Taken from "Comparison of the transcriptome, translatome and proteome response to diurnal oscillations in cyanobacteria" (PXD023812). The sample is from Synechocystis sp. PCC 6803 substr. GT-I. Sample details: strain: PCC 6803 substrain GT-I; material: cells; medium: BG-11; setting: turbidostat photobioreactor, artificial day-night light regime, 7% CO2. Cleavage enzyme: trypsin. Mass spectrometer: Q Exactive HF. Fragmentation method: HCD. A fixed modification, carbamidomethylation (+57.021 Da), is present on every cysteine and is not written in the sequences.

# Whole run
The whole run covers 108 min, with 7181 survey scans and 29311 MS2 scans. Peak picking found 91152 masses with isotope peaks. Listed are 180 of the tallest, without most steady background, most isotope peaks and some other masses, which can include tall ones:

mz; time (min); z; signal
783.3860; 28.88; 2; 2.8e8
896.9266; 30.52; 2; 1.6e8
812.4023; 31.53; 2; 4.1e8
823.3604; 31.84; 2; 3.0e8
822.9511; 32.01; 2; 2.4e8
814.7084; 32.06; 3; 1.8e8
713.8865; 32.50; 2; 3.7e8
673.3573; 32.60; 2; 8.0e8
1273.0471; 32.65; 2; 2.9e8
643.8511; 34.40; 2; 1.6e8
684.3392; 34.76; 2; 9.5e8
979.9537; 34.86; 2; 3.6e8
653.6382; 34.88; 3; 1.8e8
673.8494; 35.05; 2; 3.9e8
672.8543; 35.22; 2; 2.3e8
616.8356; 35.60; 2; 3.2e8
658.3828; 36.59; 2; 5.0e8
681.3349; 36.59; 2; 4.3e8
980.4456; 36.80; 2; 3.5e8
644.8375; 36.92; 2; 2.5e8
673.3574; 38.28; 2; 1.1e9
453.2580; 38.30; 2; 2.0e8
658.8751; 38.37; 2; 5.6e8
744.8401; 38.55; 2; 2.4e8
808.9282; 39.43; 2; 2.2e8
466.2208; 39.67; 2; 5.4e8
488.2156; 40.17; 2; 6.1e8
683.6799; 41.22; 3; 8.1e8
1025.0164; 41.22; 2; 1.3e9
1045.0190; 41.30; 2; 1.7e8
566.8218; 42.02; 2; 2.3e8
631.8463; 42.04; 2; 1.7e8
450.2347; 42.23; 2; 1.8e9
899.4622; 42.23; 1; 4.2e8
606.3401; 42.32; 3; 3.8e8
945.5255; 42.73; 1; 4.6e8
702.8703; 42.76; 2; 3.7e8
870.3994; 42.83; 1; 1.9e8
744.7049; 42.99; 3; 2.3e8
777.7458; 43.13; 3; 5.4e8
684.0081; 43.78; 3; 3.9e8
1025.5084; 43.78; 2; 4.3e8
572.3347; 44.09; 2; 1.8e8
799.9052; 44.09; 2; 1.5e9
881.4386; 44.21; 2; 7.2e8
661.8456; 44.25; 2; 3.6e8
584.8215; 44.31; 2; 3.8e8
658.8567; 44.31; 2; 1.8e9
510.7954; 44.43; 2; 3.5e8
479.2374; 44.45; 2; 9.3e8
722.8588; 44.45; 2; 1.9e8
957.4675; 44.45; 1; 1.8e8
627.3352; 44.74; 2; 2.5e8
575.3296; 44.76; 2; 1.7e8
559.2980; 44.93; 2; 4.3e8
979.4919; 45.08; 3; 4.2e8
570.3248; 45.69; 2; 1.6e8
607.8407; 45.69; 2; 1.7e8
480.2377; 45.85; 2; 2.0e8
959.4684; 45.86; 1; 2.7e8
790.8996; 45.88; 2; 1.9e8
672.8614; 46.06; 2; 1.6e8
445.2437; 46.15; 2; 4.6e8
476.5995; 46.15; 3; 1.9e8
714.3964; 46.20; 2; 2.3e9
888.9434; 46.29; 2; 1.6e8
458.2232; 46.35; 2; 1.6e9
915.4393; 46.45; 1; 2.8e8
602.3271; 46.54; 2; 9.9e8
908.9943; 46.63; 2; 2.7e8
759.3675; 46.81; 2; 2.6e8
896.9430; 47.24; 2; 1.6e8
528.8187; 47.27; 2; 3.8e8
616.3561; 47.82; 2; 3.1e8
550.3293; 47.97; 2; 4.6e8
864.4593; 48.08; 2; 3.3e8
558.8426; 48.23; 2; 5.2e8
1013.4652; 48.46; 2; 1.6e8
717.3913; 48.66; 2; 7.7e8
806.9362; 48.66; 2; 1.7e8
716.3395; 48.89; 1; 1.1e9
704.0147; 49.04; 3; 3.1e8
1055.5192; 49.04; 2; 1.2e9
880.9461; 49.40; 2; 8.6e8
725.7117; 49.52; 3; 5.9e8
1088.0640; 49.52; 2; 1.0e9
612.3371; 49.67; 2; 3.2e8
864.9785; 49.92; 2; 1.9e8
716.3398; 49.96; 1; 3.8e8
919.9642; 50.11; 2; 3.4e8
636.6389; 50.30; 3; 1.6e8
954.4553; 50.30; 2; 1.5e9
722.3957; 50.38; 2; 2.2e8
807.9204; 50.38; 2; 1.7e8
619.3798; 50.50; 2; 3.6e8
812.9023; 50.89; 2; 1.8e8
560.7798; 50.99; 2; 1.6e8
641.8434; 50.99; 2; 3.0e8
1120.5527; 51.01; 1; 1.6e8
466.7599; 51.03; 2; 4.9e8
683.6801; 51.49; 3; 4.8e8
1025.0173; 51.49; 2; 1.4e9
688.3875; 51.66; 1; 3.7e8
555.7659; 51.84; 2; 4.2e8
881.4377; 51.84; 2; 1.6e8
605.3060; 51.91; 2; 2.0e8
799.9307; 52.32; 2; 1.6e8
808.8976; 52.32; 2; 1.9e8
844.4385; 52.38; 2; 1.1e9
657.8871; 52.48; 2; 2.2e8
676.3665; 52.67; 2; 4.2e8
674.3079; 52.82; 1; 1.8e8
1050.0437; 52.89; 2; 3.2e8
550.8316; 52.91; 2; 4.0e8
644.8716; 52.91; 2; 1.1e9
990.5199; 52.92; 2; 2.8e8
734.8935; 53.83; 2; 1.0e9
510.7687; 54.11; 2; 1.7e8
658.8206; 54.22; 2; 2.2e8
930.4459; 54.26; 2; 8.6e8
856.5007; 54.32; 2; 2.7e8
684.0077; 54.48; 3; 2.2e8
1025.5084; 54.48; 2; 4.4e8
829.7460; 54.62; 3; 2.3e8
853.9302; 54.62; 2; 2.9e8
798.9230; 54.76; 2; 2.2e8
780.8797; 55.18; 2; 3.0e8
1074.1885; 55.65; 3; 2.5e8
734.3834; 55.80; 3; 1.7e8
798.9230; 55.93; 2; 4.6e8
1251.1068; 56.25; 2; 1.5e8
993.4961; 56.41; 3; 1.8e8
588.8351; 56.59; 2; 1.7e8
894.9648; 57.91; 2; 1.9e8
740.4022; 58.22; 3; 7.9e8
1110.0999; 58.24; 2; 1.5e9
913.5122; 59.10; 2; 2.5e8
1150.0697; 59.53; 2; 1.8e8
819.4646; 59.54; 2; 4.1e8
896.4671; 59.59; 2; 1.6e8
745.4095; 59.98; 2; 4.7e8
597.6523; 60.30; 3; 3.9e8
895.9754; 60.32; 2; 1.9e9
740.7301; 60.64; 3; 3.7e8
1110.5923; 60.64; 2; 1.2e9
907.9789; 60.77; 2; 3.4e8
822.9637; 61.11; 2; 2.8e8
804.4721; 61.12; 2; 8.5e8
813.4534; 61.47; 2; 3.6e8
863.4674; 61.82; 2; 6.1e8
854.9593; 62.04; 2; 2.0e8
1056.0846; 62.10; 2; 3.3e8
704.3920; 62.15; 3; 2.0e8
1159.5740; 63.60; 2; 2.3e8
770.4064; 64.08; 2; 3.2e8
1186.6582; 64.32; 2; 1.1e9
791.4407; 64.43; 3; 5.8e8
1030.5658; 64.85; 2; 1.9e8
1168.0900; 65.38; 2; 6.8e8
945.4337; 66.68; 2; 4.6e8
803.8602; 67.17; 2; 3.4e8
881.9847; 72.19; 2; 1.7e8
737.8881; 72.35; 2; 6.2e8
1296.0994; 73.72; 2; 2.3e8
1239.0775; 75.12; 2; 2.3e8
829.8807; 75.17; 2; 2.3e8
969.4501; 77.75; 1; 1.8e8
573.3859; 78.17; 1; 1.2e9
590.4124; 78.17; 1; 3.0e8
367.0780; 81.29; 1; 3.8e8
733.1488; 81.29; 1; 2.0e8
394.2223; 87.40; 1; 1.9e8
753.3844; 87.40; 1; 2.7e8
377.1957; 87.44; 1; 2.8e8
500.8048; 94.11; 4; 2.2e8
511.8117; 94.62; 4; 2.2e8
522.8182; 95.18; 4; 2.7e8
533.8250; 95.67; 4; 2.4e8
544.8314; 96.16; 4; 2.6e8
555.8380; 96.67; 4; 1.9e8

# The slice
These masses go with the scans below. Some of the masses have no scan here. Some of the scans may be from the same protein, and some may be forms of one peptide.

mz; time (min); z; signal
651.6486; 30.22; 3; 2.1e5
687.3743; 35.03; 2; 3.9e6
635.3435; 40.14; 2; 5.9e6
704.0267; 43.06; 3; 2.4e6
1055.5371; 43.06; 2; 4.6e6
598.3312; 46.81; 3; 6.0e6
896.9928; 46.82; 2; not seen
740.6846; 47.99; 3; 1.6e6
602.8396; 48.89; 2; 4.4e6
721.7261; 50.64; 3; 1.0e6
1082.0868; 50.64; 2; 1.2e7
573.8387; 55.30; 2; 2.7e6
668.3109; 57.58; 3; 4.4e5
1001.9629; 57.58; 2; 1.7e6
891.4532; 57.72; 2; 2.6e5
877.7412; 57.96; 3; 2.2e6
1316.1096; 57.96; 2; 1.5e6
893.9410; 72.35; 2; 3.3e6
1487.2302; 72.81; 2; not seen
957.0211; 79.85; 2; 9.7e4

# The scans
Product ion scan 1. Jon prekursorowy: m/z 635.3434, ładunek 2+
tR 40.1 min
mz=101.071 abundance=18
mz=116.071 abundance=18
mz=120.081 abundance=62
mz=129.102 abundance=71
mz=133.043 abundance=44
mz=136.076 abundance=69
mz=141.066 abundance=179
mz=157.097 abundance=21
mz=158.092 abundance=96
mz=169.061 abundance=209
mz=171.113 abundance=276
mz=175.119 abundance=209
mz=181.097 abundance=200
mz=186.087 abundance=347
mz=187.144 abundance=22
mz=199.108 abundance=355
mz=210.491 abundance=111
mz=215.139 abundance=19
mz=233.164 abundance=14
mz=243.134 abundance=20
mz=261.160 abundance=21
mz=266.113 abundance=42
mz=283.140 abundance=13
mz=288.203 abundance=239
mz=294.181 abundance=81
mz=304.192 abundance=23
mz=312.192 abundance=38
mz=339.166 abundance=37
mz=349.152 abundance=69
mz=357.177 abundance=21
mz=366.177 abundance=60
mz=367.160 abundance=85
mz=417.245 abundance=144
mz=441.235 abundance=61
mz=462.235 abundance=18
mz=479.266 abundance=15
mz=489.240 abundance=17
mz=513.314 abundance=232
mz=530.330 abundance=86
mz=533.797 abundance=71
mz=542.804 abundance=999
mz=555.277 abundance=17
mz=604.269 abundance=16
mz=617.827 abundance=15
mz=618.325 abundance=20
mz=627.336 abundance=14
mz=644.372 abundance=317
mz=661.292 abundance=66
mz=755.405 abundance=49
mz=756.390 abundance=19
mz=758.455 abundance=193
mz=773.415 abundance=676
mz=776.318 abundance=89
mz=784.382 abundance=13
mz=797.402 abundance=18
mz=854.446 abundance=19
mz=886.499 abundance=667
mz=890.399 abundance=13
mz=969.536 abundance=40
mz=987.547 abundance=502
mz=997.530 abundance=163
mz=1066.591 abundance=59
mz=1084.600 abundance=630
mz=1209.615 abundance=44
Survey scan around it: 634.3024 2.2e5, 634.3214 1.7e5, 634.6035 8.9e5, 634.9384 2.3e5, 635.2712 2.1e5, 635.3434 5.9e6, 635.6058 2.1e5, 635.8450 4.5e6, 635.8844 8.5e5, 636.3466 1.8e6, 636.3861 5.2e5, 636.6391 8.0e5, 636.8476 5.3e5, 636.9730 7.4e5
Proposed sequence: ANPTLENLEIR, probability 99%
From: Slr6012 protein (slr6012, Q6YRT3)
Fragment matches: 158.09 a(2) | 169.06 b(2)-NH3 | 171.11 internal PT-CO | 175.12 y(1) | 181.10 internal PT-H2O | 186.09 b(2) | 187.14 internal TL-CO | 199.11 internal PT | 215.14 internal TL | 243.13 internal LE | 266.11 b(3)-NH3 | 283.14 b(3) | 288.20 y(2) | 294.18 internal PTL-H2O | 312.19 internal PTL | 339.17 internal LEN-H2O | 357.18 internal LEN | 366.18 b(4)-H2O | 367.16 b(4)-NH3 | 417.25 y(3) | 441.24 internal PTLE | 479.27 b(5)-H2O | 530.33 y(4) | 533.80 y(9)-H2O(2+) | 542.80 y(9)(2+) | 555.28 internal PTLEN | 644.37 y(5) | 755.41 y(6)-H2O | 756.39 y(6)-NH3 | 773.42 y(6) | 886.50 y(7) | 969.54 y(8)-H2O | 987.55 y(8) | 1066.59 y(9)-H2O | 1084.60 y(9)

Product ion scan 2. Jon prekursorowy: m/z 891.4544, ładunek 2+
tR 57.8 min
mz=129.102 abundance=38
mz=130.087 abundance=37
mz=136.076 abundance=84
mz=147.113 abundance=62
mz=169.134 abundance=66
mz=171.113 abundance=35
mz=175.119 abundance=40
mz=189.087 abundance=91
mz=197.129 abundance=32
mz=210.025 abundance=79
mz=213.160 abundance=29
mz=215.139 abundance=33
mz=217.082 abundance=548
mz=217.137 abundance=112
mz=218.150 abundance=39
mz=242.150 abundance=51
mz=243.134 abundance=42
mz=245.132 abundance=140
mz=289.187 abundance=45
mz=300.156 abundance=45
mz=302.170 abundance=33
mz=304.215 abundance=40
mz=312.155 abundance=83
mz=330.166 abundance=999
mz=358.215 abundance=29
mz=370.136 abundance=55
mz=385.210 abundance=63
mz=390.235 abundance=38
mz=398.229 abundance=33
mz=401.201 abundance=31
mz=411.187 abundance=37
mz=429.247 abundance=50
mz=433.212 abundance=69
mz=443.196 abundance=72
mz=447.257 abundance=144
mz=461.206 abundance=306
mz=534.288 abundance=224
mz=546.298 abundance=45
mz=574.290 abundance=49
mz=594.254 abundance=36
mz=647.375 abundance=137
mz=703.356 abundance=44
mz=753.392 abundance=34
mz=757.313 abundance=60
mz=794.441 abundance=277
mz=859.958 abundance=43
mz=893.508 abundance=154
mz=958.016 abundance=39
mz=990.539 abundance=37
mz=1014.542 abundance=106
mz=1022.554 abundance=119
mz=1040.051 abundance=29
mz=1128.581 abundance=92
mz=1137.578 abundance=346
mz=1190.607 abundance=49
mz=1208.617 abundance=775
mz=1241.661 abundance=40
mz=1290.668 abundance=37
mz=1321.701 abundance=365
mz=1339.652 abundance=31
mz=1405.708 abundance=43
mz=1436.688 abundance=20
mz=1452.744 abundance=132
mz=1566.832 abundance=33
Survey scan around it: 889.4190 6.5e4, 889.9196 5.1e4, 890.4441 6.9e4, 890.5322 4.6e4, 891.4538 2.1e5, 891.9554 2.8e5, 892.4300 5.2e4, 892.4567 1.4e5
Proposed sequence: SELMIADEVFLSGTAAK, probability 99%
From: Probable branched-chain-amino-acid aminotransferase (ilvE, P54691)
Fragment matches: 129.10 y(1)-H2O | 130.09 y(1)-NH3 | 147.11 y(1) | 189.09 a(2) | 215.14 internal EL-CO | 217.08 b(2) | 217.14 internal LM-CO | 218.15 y(2) | 243.13 internal EL | 245.13 internal LM | 289.19 y(3) | 300.16 internal IAD | 302.17 a(3) | 312.16 b(3)-H2O | 330.17 b(3) | 358.22 internal LMI | 390.24 y(4) | 429.25 y(5)-H2O | 433.21 a(4) | 443.20 b(4)-H2O | 447.26 y(5) | 461.21 b(4) | 534.29 y(6) | 546.30 a(5) | 574.29 b(5) | 647.38 y(7) | 794.44 y(8) | 893.51 y(9) | 1022.55 y(10) | 1137.58 y(11) | 1190.61 y(12)-H2O | 1208.62 y(12) | 1321.70 y(13) | 1452.74 y(14)

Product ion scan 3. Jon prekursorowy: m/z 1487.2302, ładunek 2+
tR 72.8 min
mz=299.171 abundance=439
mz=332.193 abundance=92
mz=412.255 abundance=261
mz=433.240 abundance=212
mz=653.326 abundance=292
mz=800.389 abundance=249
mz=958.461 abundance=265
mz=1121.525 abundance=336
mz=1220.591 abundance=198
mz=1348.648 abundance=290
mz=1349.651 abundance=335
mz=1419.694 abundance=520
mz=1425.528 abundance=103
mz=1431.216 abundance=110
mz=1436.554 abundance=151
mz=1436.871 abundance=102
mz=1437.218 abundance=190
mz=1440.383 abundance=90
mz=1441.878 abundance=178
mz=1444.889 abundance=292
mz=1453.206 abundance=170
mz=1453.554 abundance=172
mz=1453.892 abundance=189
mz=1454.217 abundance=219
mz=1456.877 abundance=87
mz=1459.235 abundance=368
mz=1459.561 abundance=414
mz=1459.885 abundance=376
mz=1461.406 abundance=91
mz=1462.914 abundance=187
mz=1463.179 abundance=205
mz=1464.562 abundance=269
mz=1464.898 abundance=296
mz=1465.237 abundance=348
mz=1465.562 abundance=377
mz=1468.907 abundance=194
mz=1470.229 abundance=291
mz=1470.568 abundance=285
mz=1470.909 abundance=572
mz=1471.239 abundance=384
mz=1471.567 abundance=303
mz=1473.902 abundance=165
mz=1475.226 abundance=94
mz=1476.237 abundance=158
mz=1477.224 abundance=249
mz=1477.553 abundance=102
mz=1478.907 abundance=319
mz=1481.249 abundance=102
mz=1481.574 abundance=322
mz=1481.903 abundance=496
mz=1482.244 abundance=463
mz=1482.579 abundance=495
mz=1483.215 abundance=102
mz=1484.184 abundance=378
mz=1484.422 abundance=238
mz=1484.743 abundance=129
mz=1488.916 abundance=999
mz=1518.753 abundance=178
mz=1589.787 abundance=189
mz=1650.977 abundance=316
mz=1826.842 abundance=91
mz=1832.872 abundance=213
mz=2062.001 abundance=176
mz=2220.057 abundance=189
Proposed sequence: NAIIVDESADLDQAVAGAVYSAFGYTGQK, probability 99%
From: L-glutamate gamma-semialdehyde dehydrogenase (putA, P74275)
Fragment matches: 299.17 b(3) | 332.19 y(3) | 412.26 b(4) | 433.24 y(4) | 653.33 y(6) | 800.39 y(7) | 958.46 y(9) | 1121.53 y(10) | 1220.59 y(11) | 1348.65 y(13) | 1349.65 y(13) M+1 | 1419.69 y(14) | 1518.75 y(15) | 1589.79 y(16) | 1832.87 y(18)

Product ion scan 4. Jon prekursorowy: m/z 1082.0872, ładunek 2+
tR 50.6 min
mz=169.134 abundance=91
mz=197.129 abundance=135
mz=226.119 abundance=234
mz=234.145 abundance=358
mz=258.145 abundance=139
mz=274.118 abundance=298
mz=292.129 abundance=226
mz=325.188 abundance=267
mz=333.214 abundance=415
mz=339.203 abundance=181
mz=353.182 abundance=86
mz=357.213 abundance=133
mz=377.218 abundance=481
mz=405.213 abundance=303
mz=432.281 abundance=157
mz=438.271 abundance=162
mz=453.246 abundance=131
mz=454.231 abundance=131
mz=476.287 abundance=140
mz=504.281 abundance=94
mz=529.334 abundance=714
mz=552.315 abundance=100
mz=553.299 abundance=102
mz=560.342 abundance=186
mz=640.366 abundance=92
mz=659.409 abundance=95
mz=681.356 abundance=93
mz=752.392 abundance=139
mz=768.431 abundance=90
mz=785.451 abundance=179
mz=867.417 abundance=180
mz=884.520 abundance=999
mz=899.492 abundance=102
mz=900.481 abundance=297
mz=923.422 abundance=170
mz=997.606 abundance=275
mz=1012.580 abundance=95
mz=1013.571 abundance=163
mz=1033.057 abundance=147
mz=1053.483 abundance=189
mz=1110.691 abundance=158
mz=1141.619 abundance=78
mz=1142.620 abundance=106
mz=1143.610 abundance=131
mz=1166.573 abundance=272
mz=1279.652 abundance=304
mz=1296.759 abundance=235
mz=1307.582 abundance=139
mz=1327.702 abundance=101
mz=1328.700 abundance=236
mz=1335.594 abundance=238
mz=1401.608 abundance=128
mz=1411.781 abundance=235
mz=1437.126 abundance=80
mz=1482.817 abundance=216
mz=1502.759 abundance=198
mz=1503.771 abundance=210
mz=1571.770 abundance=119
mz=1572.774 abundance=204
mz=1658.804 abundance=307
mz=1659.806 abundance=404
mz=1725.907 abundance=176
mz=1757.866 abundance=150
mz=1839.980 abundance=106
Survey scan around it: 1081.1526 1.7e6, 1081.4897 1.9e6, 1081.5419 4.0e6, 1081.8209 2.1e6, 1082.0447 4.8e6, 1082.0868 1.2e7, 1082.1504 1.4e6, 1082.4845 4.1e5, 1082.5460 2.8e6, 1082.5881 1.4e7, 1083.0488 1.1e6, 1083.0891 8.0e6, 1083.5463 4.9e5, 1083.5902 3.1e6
Proposed sequence: VPQIDQADGEILPQVQVSVK, probability 98%
From: L-glutamate gamma-semialdehyde dehydrogenase (putA, P74275)
Fragment matches: 169.13 a(2) | 197.13 b(2) | 325.19 b(3) | 333.21 y(3) | 339.20 internal PQI | 432.28 y(4) | 438.27 b(4) | 453.25 internal PQVQ | 454.23 internal PQID | 552.32 internal PQVQV | 553.30 b(5) | 560.34 y(5) | 640.37 y(12)-NH3(2+) | 659.41 y(6) | 681.36 b(6) | 752.39 b(7) | 867.42 b(8) | 884.52 y(8) | 997.61 y(9) | 1053.48 b(10) | 1110.69 y(10) | 1166.57 b(11) | 1279.65 b(12) | 1296.76 y(12) | 1411.78 y(13) | 1482.82 y(14) | 1725.91 y(16)

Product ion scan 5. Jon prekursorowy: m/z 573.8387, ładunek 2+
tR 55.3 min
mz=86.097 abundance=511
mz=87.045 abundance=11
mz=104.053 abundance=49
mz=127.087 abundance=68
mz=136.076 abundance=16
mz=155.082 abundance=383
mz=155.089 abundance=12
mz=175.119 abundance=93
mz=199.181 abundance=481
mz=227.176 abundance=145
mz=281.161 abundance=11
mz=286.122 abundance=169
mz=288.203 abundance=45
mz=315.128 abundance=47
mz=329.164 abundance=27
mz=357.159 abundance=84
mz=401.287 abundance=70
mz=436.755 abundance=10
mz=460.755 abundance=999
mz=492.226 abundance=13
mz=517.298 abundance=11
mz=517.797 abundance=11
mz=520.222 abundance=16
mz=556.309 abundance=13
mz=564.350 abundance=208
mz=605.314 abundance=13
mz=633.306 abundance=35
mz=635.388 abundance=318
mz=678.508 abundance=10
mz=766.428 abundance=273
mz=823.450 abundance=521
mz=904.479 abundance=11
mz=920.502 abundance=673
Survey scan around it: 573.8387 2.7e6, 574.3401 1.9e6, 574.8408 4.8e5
Proposed sequence: LLPGMAYLIR, probability 99%
From: L-glutamate gamma-semialdehyde dehydrogenase (putA, P74275)
Fragment matches: 86.10 imm. L/I | 104.05 imm. M | 127.09 internal PG-CO | 136.08 imm. Y | 155.08 internal PG | 175.12 y(1) | 199.18 a(2) | 227.18 b(2) | 286.12 internal PGM | 288.20 y(2) | 357.16 internal PGMA | 401.29 y(3) | 460.76 y(8)(2+) | 517.30 y(9)(2+) | 517.80 y(9)(2+) M+1 | 520.22 internal PGMAY | 564.35 y(4) | 633.31 internal PGMAYL | 635.39 y(5) | 766.43 y(6) | 823.45 y(7) | 920.50 y(8)

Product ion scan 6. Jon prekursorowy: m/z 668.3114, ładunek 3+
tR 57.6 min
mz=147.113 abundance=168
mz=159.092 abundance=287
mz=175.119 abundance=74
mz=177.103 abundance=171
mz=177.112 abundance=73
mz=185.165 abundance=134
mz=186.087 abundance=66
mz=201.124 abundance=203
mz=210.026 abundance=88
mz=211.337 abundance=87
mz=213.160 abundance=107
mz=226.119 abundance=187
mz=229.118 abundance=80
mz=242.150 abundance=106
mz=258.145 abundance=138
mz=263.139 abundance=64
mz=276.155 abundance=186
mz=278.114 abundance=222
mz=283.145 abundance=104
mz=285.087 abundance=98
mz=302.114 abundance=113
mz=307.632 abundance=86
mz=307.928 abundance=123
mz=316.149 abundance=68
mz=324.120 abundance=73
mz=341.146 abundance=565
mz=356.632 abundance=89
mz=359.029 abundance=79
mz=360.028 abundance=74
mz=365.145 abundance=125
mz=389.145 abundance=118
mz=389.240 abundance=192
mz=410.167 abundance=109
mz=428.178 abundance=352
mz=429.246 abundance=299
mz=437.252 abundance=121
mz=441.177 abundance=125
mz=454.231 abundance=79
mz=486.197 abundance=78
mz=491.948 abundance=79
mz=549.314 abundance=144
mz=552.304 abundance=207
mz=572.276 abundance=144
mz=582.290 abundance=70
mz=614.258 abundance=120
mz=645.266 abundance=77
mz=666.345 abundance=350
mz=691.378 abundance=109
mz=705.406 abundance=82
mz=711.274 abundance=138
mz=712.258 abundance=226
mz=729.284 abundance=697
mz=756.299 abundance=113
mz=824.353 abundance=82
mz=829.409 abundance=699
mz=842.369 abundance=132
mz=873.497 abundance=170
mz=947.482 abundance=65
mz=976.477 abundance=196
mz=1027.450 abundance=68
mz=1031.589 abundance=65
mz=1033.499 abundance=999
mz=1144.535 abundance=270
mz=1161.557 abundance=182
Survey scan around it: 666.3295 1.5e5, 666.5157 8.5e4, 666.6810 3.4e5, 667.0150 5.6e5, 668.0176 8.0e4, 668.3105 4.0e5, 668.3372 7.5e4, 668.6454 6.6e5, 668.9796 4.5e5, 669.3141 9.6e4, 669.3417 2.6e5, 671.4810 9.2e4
Proposed sequence: WDSPQDLQGFYNYIEK, probability 99%
From: Slr6012 protein (slr6012, Q6YRT3)
Fragment matches: 147.11 y(1) | 159.09 imm. W | 186.09 internal QG | 201.12 internal DL-CO | 226.12 internal PQ | 229.12 internal DL | 242.15 internal LQ | 258.15 y(2)-H2O | 276.16 y(2) | 278.11 internal YN | 302.11 b(2) | 341.15 internal PQD | 389.15 b(3) | 389.24 y(3) | 428.18 internal DSPQ | 441.18 internal YNY | 454.23 internal PQDL | 486.20 b(4) | 552.30 y(4) | 572.28 y(9)-H2O(2+) | 582.29 internal PQDLQ | 614.26 b(5) | 666.35 y(5) | 711.27 b(6)-H2O | 712.26 b(6)-NH3 | 729.28 b(6) | 824.35 b(7)-H2O | 829.41 y(6) | 842.37 b(7) | 976.48 y(7) | 1027.45 b(9) | 1033.50 y(8) | 1144.54 y(9)-NH3 | 1161.56 y(9)

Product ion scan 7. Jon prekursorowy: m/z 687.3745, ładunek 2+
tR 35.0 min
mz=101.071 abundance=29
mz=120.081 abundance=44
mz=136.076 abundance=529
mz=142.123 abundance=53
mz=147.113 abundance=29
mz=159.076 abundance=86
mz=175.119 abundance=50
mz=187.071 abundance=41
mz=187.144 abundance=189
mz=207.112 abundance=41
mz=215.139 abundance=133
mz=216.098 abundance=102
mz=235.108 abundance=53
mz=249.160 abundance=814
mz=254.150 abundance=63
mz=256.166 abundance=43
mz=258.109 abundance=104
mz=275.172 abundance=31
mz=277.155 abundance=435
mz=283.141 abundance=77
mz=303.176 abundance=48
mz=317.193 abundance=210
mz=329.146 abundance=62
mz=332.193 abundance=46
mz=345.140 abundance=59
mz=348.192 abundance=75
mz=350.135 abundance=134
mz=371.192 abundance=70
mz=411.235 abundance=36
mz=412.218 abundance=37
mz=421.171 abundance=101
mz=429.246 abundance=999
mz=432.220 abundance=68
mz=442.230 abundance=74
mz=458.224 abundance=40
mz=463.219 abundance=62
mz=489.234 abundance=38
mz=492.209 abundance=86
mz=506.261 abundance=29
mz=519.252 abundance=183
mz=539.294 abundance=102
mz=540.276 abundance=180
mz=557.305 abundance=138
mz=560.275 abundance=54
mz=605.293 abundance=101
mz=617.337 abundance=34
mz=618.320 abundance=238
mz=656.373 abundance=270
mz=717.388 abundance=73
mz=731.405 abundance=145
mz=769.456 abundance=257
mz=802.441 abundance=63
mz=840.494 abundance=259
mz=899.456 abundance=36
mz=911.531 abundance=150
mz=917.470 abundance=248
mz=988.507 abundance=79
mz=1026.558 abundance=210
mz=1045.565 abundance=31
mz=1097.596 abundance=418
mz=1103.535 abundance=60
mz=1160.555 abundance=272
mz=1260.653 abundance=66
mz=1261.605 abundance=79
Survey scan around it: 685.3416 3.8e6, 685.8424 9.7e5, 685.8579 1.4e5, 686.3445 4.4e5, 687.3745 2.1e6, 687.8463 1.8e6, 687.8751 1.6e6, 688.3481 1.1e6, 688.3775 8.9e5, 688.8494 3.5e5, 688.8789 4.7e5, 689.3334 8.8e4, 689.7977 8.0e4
Proposed sequence: IYADAALVQPGQK, probability 99%
From: L-glutamate gamma-semialdehyde dehydrogenase (putA, P74275)
Fragment matches: 101.07 imm. Q | 136.08 imm. Y | 147.11 y(1) | 159.08 internal AD-CO | 187.07 internal AD | 207.11 internal YA-CO | 235.11 internal YA | 249.16 a(2) | 256.17 internal AAL | 258.11 internal ADA | 275.17 y(2) | 277.16 b(2) | 283.14 internal QPG | 329.15 internal ADAA | 332.19 y(3) | 348.19 b(3) | 350.14 internal YAD | 371.19 internal DAAL | 411.24 y(4)-H2O | 412.22 y(4)-NH3 | 421.17 internal YADA | 429.25 y(4) | 463.22 b(4) | 540.28 y(5)-NH3 | 557.31 y(5) | 605.29 b(6) | 656.37 y(6) | 769.46 y(7) | 840.49 y(8) | 911.53 y(9) | 1026.56 y(10) | 1097.60 y(11) | 1260.65 y(12)

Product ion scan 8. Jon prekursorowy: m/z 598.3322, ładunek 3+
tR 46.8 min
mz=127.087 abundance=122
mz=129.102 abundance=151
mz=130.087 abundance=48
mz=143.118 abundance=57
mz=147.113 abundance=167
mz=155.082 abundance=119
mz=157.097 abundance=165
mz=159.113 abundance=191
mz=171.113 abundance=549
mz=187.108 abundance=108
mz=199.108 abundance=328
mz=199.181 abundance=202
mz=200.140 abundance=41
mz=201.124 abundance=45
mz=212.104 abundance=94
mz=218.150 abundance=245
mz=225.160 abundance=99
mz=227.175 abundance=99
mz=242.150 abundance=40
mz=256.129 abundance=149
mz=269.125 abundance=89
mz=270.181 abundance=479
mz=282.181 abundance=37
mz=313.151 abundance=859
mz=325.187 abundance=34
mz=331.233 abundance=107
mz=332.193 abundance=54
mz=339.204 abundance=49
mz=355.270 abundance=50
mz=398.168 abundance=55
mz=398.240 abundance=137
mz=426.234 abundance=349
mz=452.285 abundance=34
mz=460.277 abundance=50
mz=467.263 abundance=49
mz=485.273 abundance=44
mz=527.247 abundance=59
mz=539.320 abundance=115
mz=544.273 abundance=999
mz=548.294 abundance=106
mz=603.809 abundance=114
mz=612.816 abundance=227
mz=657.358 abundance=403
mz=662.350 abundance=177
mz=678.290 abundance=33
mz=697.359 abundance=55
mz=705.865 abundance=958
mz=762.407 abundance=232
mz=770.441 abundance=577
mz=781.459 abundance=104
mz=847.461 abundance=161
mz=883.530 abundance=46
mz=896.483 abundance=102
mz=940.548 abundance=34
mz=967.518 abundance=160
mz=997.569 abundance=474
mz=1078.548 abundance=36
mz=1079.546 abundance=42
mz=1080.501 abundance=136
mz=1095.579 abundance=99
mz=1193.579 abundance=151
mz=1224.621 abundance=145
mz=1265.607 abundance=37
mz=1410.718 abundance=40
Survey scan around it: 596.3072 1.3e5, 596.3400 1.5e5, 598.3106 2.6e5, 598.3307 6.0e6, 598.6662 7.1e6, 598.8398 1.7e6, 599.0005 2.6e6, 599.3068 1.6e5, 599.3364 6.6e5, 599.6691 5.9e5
Proposed sequence: VGLISVEQADHALEIAK, probability 99%
From: L-glutamate gamma-semialdehyde dehydrogenase (putA, P74275)
Fragment matches: 129.10 a(2) | 130.09 y(1)-NH3 | 147.11 y(1) | 157.10 b(2) | 200.14 y(2)-H2O | 201.12 y(2)-NH3 | 218.15 y(2) | 270.18 b(3) | 331.23 y(3) | 452.29 b(5)-H2O | 460.28 y(4) | 548.29 y(10)(2+) | 603.81 y(11)-H2O(2+) | 612.82 y(11)(2+) | 662.35 y(12)(2+) | 705.87 y(13)(2+) | 762.41 y(14)(2+) | 781.46 y(7) | 847.46 y(16)(2+) | 896.48 y(8) | 967.52 y(9) | 1078.55 y(10)-NH3 | 1079.55 y(10)-NH3 M+1 | 1095.58 y(10) | 1224.62 y(11) | 1410.72 y(13)

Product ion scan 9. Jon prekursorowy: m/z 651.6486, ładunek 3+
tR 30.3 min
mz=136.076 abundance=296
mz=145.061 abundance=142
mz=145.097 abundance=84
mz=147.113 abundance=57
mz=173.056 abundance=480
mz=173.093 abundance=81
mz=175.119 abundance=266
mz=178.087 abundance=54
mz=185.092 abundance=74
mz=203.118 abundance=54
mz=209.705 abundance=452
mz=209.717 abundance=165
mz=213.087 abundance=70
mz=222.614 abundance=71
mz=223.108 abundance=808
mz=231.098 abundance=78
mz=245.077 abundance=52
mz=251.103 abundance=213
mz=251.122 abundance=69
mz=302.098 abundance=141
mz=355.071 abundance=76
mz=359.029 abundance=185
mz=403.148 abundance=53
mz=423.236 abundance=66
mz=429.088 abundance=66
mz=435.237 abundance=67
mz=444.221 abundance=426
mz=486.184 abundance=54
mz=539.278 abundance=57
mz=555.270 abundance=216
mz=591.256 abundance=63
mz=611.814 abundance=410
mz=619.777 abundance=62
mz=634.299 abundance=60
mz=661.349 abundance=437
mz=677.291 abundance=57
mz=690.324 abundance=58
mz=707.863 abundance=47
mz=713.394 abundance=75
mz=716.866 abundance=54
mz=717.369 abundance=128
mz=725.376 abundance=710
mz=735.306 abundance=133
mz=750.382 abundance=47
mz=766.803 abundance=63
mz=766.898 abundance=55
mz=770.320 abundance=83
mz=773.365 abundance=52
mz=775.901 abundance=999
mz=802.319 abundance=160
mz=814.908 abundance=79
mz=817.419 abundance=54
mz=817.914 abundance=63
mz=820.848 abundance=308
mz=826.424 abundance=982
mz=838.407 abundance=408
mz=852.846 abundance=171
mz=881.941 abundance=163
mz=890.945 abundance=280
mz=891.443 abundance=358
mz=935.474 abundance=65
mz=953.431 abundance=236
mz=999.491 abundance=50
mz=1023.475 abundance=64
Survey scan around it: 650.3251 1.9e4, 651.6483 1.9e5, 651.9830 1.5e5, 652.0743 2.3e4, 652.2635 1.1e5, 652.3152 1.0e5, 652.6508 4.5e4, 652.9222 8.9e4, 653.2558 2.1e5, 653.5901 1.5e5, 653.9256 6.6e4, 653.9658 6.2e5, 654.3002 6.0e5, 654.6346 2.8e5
Proposed sequence: GDETTQVLRN(deam)GQTETFR, probability 99%
From: Anthranilate synthase component 1 (trpE, P20170)
Fragment matches: 145.06 a(2) | 173.06 b(2) | 175.12 y(1) | 203.12 y(3)-H2O(2+) | 213.09 internal ET-H2O | 231.10 internal ET | 245.08 internal DE | 302.10 b(3) | 403.15 b(4) | 423.24 y(3) | 486.18 b(5)-H2O | 555.27 y(9)(2+) | 611.81 y(10)(2+) | 661.35 y(11)(2+) | 716.87 y(12)-NH3(2+) | 725.38 y(12)(2+) | 766.90 y(13)-H2O(2+) | 775.90 y(13)(2+) | 817.42 y(14)-H2O(2+) | 817.91 y(14)-NH3(2+) | 826.42 y(14)(2+) | 838.41 y(7) | 881.94 y(15)-H2O(2+) | 890.95 y(15)(2+) | 891.44 y(15)(2+) M+1 | 953.43 y(8)

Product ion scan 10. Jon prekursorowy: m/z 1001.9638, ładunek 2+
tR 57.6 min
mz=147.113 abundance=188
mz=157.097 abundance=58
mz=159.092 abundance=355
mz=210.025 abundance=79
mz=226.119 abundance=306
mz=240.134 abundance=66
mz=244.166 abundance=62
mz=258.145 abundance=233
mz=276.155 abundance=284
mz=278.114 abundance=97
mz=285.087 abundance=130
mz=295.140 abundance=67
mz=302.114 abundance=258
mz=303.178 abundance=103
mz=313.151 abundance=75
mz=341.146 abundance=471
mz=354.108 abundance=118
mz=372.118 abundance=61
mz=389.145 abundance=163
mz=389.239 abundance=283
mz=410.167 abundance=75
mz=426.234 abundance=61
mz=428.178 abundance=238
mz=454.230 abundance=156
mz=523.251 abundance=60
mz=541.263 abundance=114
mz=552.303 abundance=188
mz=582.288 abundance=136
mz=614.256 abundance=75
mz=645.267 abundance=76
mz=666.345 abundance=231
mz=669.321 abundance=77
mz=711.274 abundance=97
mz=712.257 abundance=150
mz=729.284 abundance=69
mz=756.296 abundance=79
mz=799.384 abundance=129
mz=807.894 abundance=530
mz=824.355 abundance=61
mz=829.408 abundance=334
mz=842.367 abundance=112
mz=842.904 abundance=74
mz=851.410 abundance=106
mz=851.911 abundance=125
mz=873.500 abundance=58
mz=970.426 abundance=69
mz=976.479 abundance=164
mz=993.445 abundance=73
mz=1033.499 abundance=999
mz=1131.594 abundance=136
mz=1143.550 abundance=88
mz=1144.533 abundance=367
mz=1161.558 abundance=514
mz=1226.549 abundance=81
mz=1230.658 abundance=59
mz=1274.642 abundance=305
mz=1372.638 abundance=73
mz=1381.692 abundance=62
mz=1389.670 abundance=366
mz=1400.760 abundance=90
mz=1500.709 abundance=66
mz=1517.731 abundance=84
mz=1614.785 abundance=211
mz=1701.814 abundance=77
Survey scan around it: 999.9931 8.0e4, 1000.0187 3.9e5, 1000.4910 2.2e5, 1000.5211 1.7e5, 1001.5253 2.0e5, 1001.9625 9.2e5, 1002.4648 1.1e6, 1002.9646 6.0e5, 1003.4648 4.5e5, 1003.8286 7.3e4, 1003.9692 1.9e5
The same neutral mass as scan 6, in a different charge state and at about the same time. Shared peaks include that scan's y(2), y(3), y(4), y(5), y(6), y(7), y(8) and y(9).
Proposed sequence: WDSPQDLQGFYNYIEK, probability 99%
From: Slr6012 protein (slr6012, Q6YRT3)
Fragment matches: 147.11 y(1) | 159.09 imm. W | 226.12 internal PQ | 258.15 y(2)-H2O | 276.16 y(2) | 278.11 internal YN | 295.14 internal SPQ-H2O | 302.11 b(2) | 313.15 internal SPQ | 341.15 internal PQD | 389.15 b(3) | 389.24 y(3) | 428.18 internal DSPQ | 454.23 internal PQDL | 552.30 y(4) | 582.29 internal PQDLQ | 614.26 b(5) | 666.35 y(5) | 711.27 b(6)-H2O | 712.26 b(6)-NH3 | 729.28 b(6) | 799.38 y(13)-NH3(2+) | 807.89 y(13)(2+) | 824.36 b(7)-H2O | 829.41 y(6) | 842.37 b(7) | 842.90 y(14)-NH3(2+) | 851.41 y(14)(2+) | 851.91 y(14)(2+) M+1 | 970.43 b(8) | 976.48 y(7) | 993.45 precursor-NH3(2+) | 1033.50 y(8) | 1143.55 y(9)-H2O | 1144.53 y(9)-NH3 | 1161.56 y(9) | 1274.64 y(10) | 1372.64 y(11)-NH3 | 1389.67 y(11) | 1500.71 y(12)-NH3 | 1517.73 y(12) | 1614.79 y(13) | 1701.81 y(14)

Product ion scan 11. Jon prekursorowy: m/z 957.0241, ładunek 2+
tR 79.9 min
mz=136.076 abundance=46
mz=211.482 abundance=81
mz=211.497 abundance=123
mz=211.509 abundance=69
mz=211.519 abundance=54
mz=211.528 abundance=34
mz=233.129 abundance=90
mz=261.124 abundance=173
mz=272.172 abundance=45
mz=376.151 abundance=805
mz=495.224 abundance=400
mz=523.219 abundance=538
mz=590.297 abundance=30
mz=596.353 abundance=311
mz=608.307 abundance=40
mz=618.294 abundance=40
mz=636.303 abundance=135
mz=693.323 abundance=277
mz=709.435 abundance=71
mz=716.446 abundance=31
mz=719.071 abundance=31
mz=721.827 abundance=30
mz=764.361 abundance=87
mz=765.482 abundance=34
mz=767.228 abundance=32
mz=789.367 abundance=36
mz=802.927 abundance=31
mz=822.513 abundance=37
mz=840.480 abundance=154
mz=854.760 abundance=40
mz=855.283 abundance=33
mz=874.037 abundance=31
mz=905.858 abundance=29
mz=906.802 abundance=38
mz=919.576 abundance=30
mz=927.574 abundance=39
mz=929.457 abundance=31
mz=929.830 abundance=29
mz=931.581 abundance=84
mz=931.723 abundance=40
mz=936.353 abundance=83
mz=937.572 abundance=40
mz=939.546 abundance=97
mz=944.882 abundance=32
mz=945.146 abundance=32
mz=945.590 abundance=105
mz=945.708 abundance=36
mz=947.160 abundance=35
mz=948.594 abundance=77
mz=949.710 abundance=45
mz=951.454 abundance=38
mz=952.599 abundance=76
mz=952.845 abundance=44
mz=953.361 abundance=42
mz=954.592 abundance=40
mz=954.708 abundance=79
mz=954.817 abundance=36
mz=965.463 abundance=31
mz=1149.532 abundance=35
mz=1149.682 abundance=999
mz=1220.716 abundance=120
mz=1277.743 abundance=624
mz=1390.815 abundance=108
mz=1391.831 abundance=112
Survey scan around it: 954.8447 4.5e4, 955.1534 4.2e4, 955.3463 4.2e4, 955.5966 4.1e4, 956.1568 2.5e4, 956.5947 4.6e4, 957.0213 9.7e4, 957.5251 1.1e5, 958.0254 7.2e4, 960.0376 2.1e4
Proposed sequence: (+26)-YADFIGAPLVMLPVQPR, probability 90%
From: Slr6012 protein (slr6012, Q6YRT3)
Fragment matches: 136.08 imm. Y | 233.13 a(2) | 261.12 b(2) | 272.17 y(2) | 376.15 b(3) | 495.22 a(4) | 523.22 b(4) | 596.35 y(5) | 608.31 a(5) | 618.29 b(5)-H2O | 636.30 b(5) | 693.32 b(6) | 709.44 y(6) | 764.36 b(7) | 840.48 y(7) | 939.55 y(8) | 1149.68 y(10) | 1220.72 y(11) | 1277.74 y(12) | 1390.82 y(13)

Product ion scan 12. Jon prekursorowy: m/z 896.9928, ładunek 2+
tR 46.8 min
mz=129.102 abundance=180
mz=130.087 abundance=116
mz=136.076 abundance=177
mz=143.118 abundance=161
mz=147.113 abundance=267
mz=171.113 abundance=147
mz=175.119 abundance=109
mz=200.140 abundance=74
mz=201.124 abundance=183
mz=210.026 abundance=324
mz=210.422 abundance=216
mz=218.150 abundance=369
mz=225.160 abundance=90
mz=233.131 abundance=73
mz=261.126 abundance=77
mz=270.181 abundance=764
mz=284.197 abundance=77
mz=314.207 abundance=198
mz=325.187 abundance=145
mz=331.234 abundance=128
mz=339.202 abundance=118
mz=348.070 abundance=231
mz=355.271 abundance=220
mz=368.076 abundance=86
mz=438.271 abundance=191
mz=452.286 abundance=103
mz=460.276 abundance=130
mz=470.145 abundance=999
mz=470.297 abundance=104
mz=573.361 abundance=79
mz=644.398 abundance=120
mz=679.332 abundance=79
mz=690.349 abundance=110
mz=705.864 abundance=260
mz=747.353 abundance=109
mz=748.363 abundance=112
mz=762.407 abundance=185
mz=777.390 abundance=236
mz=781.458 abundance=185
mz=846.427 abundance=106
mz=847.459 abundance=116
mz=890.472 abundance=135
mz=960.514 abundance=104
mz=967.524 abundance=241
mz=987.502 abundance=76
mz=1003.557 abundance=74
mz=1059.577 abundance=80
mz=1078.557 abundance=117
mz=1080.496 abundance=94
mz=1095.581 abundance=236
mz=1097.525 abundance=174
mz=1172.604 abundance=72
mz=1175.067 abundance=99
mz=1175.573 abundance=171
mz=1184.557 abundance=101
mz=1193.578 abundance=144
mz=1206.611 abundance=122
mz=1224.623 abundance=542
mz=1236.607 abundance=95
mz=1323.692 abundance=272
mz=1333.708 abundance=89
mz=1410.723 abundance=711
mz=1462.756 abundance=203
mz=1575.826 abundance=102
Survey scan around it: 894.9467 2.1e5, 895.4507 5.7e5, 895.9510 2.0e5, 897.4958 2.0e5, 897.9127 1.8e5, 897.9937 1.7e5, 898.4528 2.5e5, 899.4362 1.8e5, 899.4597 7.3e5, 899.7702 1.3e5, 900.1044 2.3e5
The same neutral mass as scan 8, in a different charge state and at about the same time. The peaks in common include that scan's y(7), y(9), y(10), y(11), y(13), y(13)(2+), y(14)(2+) and y(16)(2+).
Proposed sequence: VGLISVEQADHALEIAK, probability 99%
From: L-glutamate gamma-semialdehyde dehydrogenase (putA, P74275)
Fragment matches: 129.10 a(2) | 130.09 y(1)-NH3 | 143.12 internal GL-CO | 147.11 y(1) | 171.11 internal GL | 200.14 y(2)-H2O | 201.12 y(2)-NH3 | 218.15 y(2) | 270.18 b(3) | 284.20 internal GLI | 314.21 y(3)-NH3 | 331.23 y(3) | 452.29 b(5)-H2O | 460.28 y(4) | 470.30 b(5) | 573.36 y(5) | 644.40 y(6) | 705.86 y(13)(2+) | 762.41 y(14)(2+) | 781.46 y(7) | 847.46 y(16)(2+) | 967.52 y(9) | 1078.56 y(10)-NH3 | 1095.58 y(10) | 1206.61 y(11)-H2O | 1224.62 y(11) | 1323.69 y(12) | 1333.71 b(13) | 1410.72 y(13) | 1462.76 b(14) | 1575.83 b(15)

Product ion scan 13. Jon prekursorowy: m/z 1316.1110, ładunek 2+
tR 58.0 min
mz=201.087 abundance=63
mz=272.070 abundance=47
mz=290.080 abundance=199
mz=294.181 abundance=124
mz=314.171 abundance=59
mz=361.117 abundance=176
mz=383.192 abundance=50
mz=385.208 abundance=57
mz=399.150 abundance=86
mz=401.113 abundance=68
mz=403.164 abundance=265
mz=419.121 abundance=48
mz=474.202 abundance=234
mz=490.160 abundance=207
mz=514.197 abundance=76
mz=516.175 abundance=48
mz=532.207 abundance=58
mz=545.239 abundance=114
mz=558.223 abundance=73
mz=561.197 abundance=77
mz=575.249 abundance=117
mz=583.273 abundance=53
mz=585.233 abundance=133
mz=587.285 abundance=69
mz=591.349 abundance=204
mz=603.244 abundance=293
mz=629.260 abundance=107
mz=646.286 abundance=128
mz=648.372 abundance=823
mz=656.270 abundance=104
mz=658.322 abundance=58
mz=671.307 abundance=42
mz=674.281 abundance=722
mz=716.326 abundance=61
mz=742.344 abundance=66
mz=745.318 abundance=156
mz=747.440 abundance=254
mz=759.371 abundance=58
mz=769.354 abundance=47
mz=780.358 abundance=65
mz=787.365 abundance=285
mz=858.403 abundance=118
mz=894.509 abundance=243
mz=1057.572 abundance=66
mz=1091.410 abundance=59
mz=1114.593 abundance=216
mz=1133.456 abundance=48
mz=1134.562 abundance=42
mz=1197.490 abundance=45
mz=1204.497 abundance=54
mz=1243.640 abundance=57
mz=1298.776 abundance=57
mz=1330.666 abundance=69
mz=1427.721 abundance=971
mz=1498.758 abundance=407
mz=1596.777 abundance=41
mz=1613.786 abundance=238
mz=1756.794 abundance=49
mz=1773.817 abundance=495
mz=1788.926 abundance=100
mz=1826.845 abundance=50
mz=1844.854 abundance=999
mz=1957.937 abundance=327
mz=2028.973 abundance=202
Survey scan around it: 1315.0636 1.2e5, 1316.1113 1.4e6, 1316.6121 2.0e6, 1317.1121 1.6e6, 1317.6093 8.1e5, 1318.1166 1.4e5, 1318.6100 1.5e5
Proposed sequence: AECELAIACDAPSEGYFVGPTVFK, probability 99%
From: L-glutamate gamma-semialdehyde dehydrogenase (putA, P74275)
Fragment matches: 201.09 b(2) | 272.07 internal EC-H2O | 290.08 internal EC | 294.18 y(2) | 314.17 internal ELA | 361.12 b(3) | 401.11 internal ECE-H2O | 403.16 internal CEL | 419.12 internal ECE | 474.20 internal CELA | 490.16 b(4) | 532.21 internal ECEL | 575.25 a(5) | 585.23 b(5)-H2O | 591.35 y(5) | 603.24 b(5) | 646.29 a(6) | 648.37 y(6) | 656.27 b(6)-H2O | 674.28 b(6) | 747.44 y(7) | 759.37 a(7) | 769.35 b(7)-H2O | 787.37 b(7) | 858.40 b(8) | 894.51 y(8) | 1057.57 y(9) | 1114.59 y(10) | 1133.46 b(10) | 1204.50 b(11) | 1243.64 y(11) | 1330.67 y(12) | 1427.72 y(13) | 1498.76 y(14) | 1613.79 y(15) | 1756.79 y(16)-NH3 | 1773.82 y(16) | 1826.85 y(17)-H2O | 1844.85 y(17) | 1957.94 y(18) | 2028.97 y(19)

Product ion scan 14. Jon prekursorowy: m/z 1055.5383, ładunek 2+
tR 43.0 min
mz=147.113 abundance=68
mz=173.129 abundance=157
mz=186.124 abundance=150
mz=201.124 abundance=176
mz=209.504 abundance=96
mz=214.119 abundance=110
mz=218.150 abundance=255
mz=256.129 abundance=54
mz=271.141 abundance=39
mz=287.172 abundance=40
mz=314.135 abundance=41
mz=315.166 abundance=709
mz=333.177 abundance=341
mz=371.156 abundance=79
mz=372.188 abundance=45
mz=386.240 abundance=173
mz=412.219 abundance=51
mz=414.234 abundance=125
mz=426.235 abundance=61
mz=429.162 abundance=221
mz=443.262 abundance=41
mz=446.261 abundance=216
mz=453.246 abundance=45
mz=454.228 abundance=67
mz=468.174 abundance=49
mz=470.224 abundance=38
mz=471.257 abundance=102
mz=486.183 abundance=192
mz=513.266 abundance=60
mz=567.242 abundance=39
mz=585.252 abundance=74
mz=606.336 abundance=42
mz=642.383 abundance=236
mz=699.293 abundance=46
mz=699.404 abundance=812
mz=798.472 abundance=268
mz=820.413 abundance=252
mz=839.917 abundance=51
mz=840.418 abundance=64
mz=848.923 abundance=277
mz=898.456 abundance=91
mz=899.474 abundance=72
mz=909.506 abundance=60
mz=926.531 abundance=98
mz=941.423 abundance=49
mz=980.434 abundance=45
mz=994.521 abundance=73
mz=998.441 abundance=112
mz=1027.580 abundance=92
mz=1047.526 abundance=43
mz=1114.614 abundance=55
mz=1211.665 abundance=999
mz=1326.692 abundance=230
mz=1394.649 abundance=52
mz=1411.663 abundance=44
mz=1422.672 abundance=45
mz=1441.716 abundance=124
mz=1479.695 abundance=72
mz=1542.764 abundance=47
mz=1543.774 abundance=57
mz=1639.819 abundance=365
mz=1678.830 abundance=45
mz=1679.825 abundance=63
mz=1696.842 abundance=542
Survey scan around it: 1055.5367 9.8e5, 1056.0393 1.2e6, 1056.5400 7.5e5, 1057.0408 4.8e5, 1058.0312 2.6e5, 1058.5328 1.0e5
Proposed sequence: SLNVGPTDDPSTQVGPVIDAK, probability 99%
From: L-glutamate gamma-semialdehyde dehydrogenase (putA, P74275)
Fragment matches: 147.11 y(1) | 173.13 a(2) | 186.12 internal NV-CO | 201.12 b(2) | 214.12 internal NV | 218.15 y(2) | 256.13 internal GPT | 271.14 internal NVG | 287.17 a(3) | 314.14 internal PTD | 315.17 b(3) | 333.18 y(3) | 371.16 internal GPTD | 386.24 a(4) | 414.23 b(4) | 429.16 internal PTDD | 443.26 a(5) | 446.26 y(4) | 453.25 b(5)-H2O | 454.23 b(5)-NH3 | 471.26 b(5) | 513.27 internal PSTQV | 606.34 y(12)(2+) | 642.38 y(6) | 699.40 y(7) | 798.47 y(8) | 820.41 y(16)(2+) | 839.92 y(17)-H2O(2+) | 840.42 y(17)-NH3(2+) | 848.92 y(17)(2+) | 898.46 y(18)(2+) | 909.51 y(9)-NH3 | 926.53 y(9) | 1027.58 y(10) | 1114.61 y(11) | 1211.67 y(12) | 1326.69 y(13) | 1394.65 b(14)-NH3 | 1411.66 b(14) | 1441.72 y(14) | 1542.76 y(15) | 1543.77 y(15) M+1 | 1639.82 y(16) | 1678.83 y(17)-H2O | 1679.83 y(17)-NH3 | 1696.84 y(17)

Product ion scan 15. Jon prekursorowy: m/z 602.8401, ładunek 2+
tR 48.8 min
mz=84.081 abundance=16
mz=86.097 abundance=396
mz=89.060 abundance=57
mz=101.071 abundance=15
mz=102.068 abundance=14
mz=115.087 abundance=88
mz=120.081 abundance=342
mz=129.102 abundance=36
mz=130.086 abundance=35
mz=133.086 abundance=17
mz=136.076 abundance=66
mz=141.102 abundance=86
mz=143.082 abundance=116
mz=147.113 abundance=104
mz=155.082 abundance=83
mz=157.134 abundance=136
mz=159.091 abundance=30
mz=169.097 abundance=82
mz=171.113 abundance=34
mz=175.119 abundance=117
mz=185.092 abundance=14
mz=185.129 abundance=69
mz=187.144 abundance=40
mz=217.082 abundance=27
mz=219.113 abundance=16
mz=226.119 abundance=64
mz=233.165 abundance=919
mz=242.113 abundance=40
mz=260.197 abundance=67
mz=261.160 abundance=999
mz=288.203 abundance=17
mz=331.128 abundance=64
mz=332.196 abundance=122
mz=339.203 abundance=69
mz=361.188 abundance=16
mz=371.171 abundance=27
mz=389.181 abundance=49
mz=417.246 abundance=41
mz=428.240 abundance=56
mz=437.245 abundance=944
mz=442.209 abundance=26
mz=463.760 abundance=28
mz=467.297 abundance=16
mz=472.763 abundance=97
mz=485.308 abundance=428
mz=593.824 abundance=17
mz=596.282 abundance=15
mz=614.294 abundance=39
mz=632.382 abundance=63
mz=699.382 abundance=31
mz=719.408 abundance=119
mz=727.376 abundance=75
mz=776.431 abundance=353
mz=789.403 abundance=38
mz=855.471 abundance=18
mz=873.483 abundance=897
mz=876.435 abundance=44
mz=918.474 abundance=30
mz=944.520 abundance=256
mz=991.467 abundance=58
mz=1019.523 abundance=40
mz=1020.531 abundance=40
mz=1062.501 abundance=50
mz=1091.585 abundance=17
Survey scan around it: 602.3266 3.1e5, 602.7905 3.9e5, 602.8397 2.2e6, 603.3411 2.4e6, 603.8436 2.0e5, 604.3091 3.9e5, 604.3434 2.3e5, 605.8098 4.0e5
Proposed sequence: LFAPGSFPQLK, probability 99%
From: Epimerase family protein slr1223 (slr1223, P73467)
Fragment matches: 84.08 imm. K-NH3 | 86.10 imm. L/I | 101.07 imm. Q | 120.08 imm. F | 129.10 y(1)-H2O | 130.09 y(1)-NH3 | 141.10 internal AP-CO | 147.11 y(1) | 155.08 internal PG | 169.10 internal AP | 219.11 internal FA | 226.12 internal PQ | 233.17 a(2) | 242.11 internal PGS | 260.20 y(2) | 261.16 b(2) | 332.20 b(3) | 339.20 internal PQL | 389.18 internal PGSF | 428.24 y(8)-H2O(2+) | 437.25 y(8)(2+) | 463.76 y(9)-H2O(2+) | 467.30 y(4)-H2O | 472.76 y(9)(2+) | 485.31 y(4) | 614.29 internal PGSFPQ | 632.38 y(5) | 719.41 y(6) | 776.43 y(7) | 855.47 y(8)-H2O | 873.48 y(8) | 944.52 y(9) | 1091.59 y(10)

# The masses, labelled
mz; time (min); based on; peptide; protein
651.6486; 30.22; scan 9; GDETTQVLRN(deam)GQTETFR; trpE
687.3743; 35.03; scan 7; IYADAALVQPGQK; putA
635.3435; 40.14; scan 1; ANPTLENLEIR; Slr6012 protein (Q6YRT3)
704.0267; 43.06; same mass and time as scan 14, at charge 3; SLNVGPTDDPSTQVGPVIDAK; putA
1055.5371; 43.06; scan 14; SLNVGPTDDPSTQVGPVIDAK; putA
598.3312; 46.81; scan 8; VGLISVEQADHALEIAK; putA
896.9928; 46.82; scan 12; VGLISVEQADHALEIAK; putA
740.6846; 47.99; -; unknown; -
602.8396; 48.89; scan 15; LFAPGSFPQLK; slr1223
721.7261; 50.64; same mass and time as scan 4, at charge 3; VPQIDQADGEILPQVQVSVK; putA
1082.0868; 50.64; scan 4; VPQIDQADGEILPQVQVSVK; putA
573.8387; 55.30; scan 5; LLPGMAYLIR; putA
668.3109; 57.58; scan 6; WDSPQDLQGFYNYIEK; Slr6012 protein (Q6YRT3)
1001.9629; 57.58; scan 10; WDSPQDLQGFYNYIEK; Slr6012 protein (Q6YRT3)
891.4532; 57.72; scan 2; SELMIADEVFLSGTAAK; ilvE
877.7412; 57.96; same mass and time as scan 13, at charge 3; AECELAIACDAPSEGYFVGPTVFK; putA
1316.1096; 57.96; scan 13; AECELAIACDAPSEGYFVGPTVFK; putA
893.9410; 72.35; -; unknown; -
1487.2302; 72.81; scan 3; NAIIVDESADLDQAVAGAVYSAFGYTGQK; putA
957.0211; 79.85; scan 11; (+26)-YADFIGAPLVMLPVQPR; Slr6012 protein (Q6YRT3)

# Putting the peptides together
- Scans 1, 6, 10 and 11: 3 peptides of Slr6012 protein (slr6012, Q6YRT3). These scans cover residues 145-155 and 437-469 of its 730 residues.
- Scans 3, 4, 5, 7, 8, 12, 13 and 14: 7 peptides of L-glutamate gamma-semialdehyde dehydrogenase (putA, P74275). These scans cover residues 189-208, 419-428, 531-547, 729-741, 754-782, 809-829 and 843-866 of its 990 residues.